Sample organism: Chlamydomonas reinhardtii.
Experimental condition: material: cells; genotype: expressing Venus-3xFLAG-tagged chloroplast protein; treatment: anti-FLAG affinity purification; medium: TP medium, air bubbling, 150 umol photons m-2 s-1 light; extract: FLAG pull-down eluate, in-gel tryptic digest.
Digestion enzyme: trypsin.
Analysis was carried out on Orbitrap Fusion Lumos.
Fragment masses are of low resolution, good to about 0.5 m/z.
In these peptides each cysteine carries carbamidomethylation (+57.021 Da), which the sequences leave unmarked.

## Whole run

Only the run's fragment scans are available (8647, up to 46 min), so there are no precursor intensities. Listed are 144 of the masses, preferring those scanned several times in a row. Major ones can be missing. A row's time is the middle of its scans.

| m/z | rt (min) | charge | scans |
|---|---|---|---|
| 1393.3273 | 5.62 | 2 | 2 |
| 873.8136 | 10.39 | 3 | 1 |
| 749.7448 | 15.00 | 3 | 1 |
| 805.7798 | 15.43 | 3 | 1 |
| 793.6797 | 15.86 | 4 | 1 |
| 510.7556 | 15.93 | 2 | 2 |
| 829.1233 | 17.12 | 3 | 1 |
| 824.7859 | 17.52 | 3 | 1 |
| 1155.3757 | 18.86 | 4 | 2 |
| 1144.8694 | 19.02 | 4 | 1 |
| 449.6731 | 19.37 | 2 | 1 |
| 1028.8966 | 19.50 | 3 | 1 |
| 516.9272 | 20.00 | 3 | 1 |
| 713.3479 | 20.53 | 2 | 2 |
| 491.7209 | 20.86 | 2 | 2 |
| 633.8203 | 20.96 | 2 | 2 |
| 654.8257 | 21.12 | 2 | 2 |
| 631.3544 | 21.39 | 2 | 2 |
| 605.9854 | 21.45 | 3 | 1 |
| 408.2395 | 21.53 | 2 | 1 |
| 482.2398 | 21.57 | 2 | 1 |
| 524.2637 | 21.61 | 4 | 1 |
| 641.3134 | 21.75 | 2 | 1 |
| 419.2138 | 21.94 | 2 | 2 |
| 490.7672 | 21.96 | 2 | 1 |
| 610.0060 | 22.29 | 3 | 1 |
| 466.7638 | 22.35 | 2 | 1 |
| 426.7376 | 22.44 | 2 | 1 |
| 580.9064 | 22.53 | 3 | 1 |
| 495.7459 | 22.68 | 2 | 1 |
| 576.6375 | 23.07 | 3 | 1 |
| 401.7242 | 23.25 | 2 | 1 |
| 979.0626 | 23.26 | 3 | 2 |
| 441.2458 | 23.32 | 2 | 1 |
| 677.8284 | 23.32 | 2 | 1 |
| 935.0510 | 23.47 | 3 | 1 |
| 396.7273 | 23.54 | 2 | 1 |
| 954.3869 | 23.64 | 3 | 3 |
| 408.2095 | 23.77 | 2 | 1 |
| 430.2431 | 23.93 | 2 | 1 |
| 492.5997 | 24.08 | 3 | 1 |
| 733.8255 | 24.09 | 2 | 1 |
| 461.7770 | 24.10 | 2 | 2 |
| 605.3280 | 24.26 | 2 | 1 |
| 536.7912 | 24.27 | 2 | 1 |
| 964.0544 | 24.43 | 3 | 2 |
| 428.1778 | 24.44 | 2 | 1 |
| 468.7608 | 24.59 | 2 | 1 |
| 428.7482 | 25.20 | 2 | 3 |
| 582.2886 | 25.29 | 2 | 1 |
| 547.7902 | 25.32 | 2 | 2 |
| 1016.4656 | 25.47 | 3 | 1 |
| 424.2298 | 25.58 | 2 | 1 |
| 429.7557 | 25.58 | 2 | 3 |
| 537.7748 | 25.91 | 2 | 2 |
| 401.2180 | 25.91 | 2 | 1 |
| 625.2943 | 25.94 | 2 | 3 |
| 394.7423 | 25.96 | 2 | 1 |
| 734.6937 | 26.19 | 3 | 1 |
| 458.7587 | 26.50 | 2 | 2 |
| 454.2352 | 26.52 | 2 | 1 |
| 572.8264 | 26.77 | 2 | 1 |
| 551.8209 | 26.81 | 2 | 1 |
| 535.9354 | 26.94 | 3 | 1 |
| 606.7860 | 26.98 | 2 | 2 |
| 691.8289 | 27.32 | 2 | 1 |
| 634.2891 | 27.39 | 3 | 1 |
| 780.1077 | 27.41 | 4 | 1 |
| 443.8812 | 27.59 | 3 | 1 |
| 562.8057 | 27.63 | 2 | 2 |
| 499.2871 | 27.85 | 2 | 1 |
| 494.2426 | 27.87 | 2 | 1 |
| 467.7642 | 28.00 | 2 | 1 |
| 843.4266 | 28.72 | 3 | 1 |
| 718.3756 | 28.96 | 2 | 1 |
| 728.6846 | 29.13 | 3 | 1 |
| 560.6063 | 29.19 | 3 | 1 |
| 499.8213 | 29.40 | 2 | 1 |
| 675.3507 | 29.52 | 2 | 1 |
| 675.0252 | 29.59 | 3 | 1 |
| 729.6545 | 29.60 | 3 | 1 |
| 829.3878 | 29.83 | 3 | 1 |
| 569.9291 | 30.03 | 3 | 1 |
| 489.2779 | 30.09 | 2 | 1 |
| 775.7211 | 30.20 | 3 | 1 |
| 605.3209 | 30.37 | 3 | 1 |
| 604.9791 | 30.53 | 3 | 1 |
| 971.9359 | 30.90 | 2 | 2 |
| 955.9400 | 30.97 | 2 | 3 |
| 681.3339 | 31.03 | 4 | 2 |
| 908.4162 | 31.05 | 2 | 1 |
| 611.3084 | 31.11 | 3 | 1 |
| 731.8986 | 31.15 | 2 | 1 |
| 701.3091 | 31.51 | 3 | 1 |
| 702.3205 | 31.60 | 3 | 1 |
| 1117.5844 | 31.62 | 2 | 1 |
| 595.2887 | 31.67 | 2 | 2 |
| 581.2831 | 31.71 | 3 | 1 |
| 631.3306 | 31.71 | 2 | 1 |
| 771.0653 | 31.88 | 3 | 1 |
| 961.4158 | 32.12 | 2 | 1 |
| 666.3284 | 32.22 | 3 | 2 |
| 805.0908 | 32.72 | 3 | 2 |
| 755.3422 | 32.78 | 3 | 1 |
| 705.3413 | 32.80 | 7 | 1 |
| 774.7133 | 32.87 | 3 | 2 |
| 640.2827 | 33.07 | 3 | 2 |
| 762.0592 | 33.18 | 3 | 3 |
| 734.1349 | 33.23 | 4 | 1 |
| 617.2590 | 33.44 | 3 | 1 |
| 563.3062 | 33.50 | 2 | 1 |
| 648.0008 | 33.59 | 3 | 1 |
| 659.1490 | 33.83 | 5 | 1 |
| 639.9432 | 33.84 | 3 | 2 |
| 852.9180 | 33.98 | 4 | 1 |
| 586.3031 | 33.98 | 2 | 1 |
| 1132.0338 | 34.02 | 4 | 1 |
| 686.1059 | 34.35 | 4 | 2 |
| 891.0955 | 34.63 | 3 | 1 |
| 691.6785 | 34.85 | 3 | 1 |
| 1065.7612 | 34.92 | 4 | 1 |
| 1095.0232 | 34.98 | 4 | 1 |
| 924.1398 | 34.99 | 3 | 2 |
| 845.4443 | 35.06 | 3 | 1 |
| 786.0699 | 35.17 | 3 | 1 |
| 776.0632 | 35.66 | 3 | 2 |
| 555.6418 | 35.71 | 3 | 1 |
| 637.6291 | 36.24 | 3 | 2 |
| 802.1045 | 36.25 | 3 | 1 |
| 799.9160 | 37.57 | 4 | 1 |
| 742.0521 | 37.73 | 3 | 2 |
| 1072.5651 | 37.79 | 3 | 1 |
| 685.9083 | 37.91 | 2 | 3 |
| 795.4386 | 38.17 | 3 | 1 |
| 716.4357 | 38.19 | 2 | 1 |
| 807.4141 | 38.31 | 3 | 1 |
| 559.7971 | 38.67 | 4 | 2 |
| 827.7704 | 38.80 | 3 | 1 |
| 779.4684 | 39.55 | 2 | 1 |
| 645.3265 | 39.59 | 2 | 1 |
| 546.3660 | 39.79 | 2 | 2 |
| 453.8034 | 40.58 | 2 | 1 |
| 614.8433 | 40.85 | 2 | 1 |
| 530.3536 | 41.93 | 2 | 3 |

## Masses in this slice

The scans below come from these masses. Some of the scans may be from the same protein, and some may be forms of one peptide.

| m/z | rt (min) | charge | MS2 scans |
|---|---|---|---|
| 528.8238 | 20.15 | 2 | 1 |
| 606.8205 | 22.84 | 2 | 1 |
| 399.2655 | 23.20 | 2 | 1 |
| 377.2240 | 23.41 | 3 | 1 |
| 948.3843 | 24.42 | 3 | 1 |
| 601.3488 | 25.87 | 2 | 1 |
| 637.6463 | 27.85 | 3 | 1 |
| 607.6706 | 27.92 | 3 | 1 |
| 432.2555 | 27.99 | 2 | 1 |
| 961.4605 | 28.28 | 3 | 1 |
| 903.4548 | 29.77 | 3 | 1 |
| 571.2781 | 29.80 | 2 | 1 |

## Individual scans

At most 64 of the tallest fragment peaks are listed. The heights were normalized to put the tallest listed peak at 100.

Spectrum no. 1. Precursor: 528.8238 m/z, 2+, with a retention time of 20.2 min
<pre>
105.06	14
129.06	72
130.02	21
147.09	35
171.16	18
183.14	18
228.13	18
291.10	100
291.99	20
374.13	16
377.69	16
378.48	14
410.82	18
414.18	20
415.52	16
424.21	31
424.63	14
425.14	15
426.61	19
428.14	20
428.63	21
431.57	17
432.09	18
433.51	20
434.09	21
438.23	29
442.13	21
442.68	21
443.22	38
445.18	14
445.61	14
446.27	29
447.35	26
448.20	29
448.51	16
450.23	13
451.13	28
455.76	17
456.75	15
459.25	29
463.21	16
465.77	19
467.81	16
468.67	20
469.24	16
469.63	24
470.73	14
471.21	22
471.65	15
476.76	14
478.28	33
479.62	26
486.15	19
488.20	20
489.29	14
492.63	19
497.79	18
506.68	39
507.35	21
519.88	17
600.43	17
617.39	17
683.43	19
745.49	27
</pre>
Identified fragments: [(147.09, "y(1) +K"), (374.13, "y(3) +VK"), (617.39, "y(5) +QD"), (745.49, "y(6) +K"), (478.28, "y(8)^2+ +PI"), (683.43, "b(6)"), (129.06, "y(1)-H2O"), (171.16, "a(2)"), (519.88, "prec-H2O^2+")]
Best match: TPIKQDVKK (0.99)

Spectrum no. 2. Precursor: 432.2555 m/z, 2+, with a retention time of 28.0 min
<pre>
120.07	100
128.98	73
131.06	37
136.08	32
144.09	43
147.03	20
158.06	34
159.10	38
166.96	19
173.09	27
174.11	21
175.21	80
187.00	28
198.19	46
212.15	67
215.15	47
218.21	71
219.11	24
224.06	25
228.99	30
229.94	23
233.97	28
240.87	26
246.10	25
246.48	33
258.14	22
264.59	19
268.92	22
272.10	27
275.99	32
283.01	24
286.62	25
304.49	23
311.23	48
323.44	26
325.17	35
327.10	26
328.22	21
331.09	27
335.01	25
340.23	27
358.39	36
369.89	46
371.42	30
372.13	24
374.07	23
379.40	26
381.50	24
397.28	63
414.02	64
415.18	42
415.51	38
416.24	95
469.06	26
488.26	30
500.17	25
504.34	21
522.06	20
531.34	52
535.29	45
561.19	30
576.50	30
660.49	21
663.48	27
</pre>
Identified fragments: -
Best match: no reliable match

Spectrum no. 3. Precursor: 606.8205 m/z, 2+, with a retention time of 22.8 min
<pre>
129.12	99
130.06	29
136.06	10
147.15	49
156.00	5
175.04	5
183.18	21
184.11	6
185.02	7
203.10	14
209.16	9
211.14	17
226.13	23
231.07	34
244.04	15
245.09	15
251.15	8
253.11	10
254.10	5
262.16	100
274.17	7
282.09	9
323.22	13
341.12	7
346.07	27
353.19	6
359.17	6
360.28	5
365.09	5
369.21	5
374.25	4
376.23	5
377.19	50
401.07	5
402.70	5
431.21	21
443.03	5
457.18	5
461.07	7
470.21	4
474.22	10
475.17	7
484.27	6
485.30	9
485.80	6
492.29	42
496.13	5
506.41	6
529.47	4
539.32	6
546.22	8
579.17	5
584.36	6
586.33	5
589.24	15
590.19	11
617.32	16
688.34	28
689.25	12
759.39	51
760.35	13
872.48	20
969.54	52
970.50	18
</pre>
Identified fragments: [(175.04, "y(1) +R"), (431.21, "y(5)"), (546.22, "y(6) +D"), (617.32, "y(7) +A"), (688.34, "y(8) +A"), (759.39, "y(9) +A"), (872.48, "y(10) +L"), (969.54, "y(11) +P"), (485.30, "y(11)^2+"), (244.04, "b(2) +DK"), (341.12, "b(3) +P"), (226.13, "b(2)-H2O"), (323.22, "b(3)-H2O"), (689.25, "y(8) isotope"), (760.35, "y(9) isotope"), (970.50, "y(11) isotope")]
Best match: DKPLAAADAGGAR (0.99)

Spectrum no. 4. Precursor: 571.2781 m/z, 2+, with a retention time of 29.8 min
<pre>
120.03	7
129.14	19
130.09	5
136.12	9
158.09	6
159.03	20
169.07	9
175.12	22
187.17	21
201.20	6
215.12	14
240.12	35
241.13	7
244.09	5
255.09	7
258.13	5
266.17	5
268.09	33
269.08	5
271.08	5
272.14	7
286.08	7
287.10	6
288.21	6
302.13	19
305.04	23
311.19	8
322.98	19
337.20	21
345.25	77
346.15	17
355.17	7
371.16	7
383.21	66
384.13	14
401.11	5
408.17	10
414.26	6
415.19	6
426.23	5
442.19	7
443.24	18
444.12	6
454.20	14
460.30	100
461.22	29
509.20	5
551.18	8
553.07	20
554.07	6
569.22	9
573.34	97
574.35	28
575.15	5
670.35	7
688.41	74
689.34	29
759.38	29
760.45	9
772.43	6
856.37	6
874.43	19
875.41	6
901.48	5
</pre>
Identified fragments: -
Best match: not identified

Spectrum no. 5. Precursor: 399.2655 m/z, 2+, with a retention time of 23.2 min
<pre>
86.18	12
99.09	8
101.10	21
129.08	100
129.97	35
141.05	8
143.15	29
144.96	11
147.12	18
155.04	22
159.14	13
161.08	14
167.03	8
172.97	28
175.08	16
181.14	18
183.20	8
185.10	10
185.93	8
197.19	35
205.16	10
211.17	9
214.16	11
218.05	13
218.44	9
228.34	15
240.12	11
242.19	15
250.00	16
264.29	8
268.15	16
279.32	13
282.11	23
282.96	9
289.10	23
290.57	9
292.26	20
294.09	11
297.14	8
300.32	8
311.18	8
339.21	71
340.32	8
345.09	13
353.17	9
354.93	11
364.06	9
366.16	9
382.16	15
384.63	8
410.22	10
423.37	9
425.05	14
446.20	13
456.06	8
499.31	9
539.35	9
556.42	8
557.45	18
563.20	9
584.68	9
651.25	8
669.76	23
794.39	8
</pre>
Identified fragments: [(147.12, "y(1) +K"), (218.05, "y(2) +A"), (289.10, "y(3) +A"), (499.31, "y(5) +PI"), (556.42, "y(6) +G"), (242.19, "b(2) +KL"), (129.08, "y(1)-H2O"), (539.35, "y(6)-NH3"), (282.11, "b(3)-NH3"), (101.10, "a(1)"), (214.16, "a(2)"), (86.18, "imm(L/I)")]
Best match: KLGPIAAK (0.98)

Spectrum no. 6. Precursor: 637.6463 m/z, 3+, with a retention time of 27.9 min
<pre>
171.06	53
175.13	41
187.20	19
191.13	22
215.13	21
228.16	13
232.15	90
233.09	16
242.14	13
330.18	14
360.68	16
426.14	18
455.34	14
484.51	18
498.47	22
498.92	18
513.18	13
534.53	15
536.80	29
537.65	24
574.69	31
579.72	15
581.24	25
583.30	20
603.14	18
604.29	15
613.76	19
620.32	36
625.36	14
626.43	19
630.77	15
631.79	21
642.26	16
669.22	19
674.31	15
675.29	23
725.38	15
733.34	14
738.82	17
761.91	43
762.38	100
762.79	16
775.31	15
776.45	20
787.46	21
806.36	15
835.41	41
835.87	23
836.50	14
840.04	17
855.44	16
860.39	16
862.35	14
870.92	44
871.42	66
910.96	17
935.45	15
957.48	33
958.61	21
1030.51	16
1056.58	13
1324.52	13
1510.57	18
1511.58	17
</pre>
Identified fragments: [(175.13, "y(1) +R"), (232.15, "y(2) +G"), (581.24, "y(5) +YAN[Deamidated]"), (806.36, "y(7) +PQ"), (669.22, "y(11)^2+"), (733.34, "y(12)^2+ +Q"), (761.91, "y(13)^2+ +G"), (835.87, "y(14)^2+ +F"), (870.92, "y(15)^2+ +A"), (171.06, "b(2) +AV"), (242.14, "b(3) +A"), (215.13, "y(2)-NH3"), (330.18, "y(3)-NH3"), (738.82, "b(13)-NH3^2+ or b(13)-H2O^2+"), (860.39, "b(16)-NH3^2+ or b(16)-H2O^2+"), (631.79, "prec-H2O^3+")]
Best match: AVAFGQNFRNPQYAN[Deamidated]GR (0.98)

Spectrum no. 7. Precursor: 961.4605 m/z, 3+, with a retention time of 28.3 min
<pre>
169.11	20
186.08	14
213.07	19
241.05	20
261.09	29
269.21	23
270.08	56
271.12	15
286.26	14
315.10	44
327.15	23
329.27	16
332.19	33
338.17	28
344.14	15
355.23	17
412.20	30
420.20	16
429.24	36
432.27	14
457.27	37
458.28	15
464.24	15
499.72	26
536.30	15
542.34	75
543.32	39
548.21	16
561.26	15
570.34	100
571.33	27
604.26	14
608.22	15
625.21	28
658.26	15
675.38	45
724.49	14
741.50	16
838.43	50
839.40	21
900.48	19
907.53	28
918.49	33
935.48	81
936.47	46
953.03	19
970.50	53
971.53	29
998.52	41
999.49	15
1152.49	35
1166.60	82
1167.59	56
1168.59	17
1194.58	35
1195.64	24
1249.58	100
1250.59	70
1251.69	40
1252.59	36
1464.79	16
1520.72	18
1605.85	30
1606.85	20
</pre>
Identified fragments: [(261.09, "y(3) +GGK"), (332.19, "y(4) +A"), (561.26, "y(6) +TQ"), (675.38, "y(7) +N"), (338.17, "y(7)^2+"), (935.48, "y(9) +PY"), (1152.49, "y(11) +GC"), (1249.58, "y(12) +P"), (625.21, "y(12)^2+"), (329.27, "b(3) +TRA"), (457.27, "b(4) +Q"), (570.34, "b(5) +L"), (724.49, "b(7) +PG"), (998.52, "b(9) +NC"), (499.72, "b(9)^2+"), (1194.58, "b(11) +PV"), (1520.72, "b(15)"), (186.08, "y(2)-H2O"), (658.26, "y(7)-NH3"), (918.49, "y(9)-NH3"), (241.05, "b(2)-NH3"), (429.24, "a(4)"), (542.34, "a(5)"), (970.50, "a(9)"), (1166.60, "a(11)"), (420.20, "b(8)^2+ or y(8)^2+"), (548.21, "b(10)^2+ or y(10)^2+"), (838.43, "y(8) or b(8)"), (458.28, "b(4) isotope"), (571.33, "b(5) isotope"), (936.47, "y(9) isotope"), (999.49, "b(9) isotope"), (1195.64, "b(11) isotope"), (1250.59, "y(12) isotope")]
Best match: TRAQLPGNCPVGPDGLPGCPYNTQAGGK (0.99)

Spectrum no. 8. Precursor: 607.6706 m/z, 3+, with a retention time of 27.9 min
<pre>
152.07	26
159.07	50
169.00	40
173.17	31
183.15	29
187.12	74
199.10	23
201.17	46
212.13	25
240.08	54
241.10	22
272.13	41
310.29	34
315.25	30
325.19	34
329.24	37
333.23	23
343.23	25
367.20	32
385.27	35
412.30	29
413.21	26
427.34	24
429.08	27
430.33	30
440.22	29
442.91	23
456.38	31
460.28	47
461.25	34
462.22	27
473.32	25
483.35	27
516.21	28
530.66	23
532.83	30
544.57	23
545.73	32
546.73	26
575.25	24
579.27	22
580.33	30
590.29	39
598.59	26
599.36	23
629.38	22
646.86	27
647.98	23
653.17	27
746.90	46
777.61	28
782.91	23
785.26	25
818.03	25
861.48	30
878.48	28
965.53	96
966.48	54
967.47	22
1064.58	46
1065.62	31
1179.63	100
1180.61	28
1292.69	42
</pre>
Identified fragments: [(460.28, "y(4)"), (575.25, "y(5) +D"), (878.48, "y(8) +TTT"), (965.53, "y(9) +S"), (483.35, "y(9)^2+"), (1064.58, "y(10) +V"), (532.83, "y(10)^2+"), (1179.63, "y(11) +D"), (590.29, "y(11)^2+"), (1292.69, "y(12) +L"), (646.86, "y(12)^2+"), (746.90, "y(14)^2+ +SL"), (782.91, "y(15)^2+ +A"), (818.03, "y(16)^2+ +A"), (545.73, "y(16)^3+"), (861.48, "y(17)^2+ +S"), (187.12, "b(2) +VS"), (329.24, "b(4) +AA"), (429.08, "b(9)^2+"), (159.07, "a(2)"), (966.48, "y(9) isotope"), (1065.62, "y(10) isotope"), (1180.61, "y(11) isotope")]
Best match: VSAASLLDVSTTTDKKGK (0.99)

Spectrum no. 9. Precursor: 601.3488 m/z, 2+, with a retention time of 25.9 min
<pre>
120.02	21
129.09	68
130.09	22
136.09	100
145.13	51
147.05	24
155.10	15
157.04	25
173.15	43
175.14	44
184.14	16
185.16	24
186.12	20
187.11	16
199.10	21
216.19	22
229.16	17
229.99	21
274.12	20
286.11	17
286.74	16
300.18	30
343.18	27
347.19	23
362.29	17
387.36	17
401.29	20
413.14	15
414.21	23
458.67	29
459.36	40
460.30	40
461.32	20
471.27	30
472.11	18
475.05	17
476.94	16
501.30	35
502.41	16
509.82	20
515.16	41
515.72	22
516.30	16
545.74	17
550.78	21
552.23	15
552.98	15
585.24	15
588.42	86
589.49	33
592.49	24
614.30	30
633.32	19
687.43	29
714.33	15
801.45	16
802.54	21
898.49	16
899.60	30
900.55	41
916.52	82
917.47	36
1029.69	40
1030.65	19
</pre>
Identified fragments: [(175.14, "y(1) +R"), (347.19, "y(3) +TA"), (460.30, "y(4) +L"), (588.42, "y(5) +K"), (687.43, "y(6) +V"), (801.45, "y(7) +N"), (916.52, "y(8) +D"), (1029.69, "y(9) +I"), (550.78, "y(10)^2+ +A"), (173.15, "b(2) +TA"), (286.11, "b(3) +I"), (515.16, "b(5) +DN"), (614.30, "b(6) +V"), (157.04, "y(1)-H2O"), (229.16, "y(2)-NH3"), (898.49, "y(8)-H2O"), (155.10, "b(2)-H2O"), (145.13, "a(2)"), (401.29, "b(4) or y(7)^2+"), (592.49, "prec-H2O^2+"), (589.49, "y(5) isotope"), (917.47, "y(8) isotope"), (1030.65, "y(9) isotope")]
Best match: TAIDNVKLTAR (0.99)

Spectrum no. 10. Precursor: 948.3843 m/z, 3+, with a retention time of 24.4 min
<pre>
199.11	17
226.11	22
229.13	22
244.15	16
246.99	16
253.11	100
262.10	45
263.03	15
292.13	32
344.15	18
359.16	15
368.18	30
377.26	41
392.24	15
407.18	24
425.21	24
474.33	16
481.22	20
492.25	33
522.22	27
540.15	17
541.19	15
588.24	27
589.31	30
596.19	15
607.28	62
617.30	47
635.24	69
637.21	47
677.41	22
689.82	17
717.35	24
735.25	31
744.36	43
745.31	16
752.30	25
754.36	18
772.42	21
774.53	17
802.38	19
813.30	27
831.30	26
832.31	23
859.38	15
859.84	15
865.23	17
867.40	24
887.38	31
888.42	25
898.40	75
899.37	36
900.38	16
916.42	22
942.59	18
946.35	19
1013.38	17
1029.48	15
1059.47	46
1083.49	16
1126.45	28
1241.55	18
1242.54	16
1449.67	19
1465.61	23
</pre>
Identified fragments: -
Best match: no reliable match

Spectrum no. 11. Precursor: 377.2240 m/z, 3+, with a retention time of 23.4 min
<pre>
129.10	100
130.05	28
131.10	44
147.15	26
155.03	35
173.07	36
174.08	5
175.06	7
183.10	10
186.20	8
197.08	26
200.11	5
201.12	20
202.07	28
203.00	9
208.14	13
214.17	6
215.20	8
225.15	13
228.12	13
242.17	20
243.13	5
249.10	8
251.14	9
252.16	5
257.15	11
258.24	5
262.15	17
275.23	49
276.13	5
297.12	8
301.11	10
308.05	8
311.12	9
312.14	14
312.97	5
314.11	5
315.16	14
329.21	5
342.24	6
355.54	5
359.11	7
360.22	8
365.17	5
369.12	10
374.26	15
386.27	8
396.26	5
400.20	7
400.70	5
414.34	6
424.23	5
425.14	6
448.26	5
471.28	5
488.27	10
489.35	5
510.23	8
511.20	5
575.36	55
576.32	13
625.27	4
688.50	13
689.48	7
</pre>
Identified fragments: [(147.15, "y(1) +K"), (275.23, "y(2) +K"), (374.26, "y(3) +V"), (488.27, "y(4) +N"), (575.36, "y(5) +S"), (688.50, "y(6) +I"), (242.17, "b(2) +LQ"), (129.10, "y(1)-H2O"), (471.28, "y(4)-NH3"), (225.15, "b(2)-NH3"), (424.23, "b(4)-H2O"), (214.17, "a(2)"), (576.32, "y(5) isotope"), (689.48, "y(6) isotope")]
Best match: LQAEISNVKK (0.90); KGDTVQIIAGK (0.05)
Different peptides fit this precursor.

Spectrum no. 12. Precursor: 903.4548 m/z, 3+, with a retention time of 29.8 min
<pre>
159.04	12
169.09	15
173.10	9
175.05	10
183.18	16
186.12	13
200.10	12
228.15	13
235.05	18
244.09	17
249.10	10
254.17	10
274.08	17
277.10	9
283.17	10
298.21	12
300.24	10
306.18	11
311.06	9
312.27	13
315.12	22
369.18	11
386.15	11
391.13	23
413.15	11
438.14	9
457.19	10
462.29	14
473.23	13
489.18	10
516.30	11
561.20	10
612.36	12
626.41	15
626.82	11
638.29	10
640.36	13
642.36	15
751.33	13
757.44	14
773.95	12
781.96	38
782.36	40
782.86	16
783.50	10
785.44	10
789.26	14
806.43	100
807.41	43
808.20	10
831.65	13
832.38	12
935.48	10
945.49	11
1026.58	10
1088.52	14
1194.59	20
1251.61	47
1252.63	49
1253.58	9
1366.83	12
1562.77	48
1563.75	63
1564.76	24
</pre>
Identified fragments: [(638.29, "y(4)"), (806.43, "y(6) +PA"), (1194.59, "y(9) +PYK"), (1251.61, "y(10) +G"), (626.41, "y(10)^2+"), (1366.83, "y(11) +D"), (1562.77, "y(13) +PV"), (782.36, "y(13)^2+"), (831.65, "y(14)^2+ +V"), (1026.58, "y(17)^2+ +YIN"), (789.26, "y(6)-NH3"), (183.18, "b(2)-H2O"), (254.17, "b(3)-H2O"), (369.18, "b(4)-H2O"), (640.36, "b(7)-NH3"), (173.10, "a(2)"), (244.09, "a(3)"), (807.41, "y(6) isotope")]
Best match: LSADQAAYINVPVDGPYKPAHYRY (0.90)

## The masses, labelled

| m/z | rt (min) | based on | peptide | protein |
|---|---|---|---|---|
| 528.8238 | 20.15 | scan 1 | TPIKQDVKK | ppa1 |
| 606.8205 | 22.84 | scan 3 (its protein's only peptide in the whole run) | DKPLAAADAGGAR | Uncharacterized protein (A0A2K3DEL6) (rests on one peptide) |
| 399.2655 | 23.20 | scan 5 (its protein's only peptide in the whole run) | KLGPIAAK | aspartate-semialdehyde dehydrogenase (A8J173) (rests on one peptide) |
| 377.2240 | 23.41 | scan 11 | LQAEISNVKK | - |
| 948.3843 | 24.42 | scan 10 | unlabelled | - |
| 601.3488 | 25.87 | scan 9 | TAIDNVKLTAR | FAS1 domain-containing protein (A0A2K3DDA0) |
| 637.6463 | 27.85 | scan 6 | AVAFGQNFRNPQYAN[Deamidated]GR | CAH1 |
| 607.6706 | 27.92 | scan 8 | VSAASLLDVSTTTDKKGK | PSBP |
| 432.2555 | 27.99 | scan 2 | unlabelled | - |
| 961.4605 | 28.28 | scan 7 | TRAQLPGNCPVGPDGLPGCPYNTQAGGK | FAS1 domain-containing protein (A0A2K3DDA0) |
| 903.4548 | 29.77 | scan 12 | LSADQAAYINVPVDGPYKPAHYRY | Adenosylhomocysteinase (A8IXE0) |
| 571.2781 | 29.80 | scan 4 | unlabelled | - |

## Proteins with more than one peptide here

- Scans 7 and 9: 2 peptides of FAS1 domain-containing protein (CHLRE_09g394200v5, A0A2K3DDA0). These scans cover residues 123-150 and 342-352 of its 1496 residues.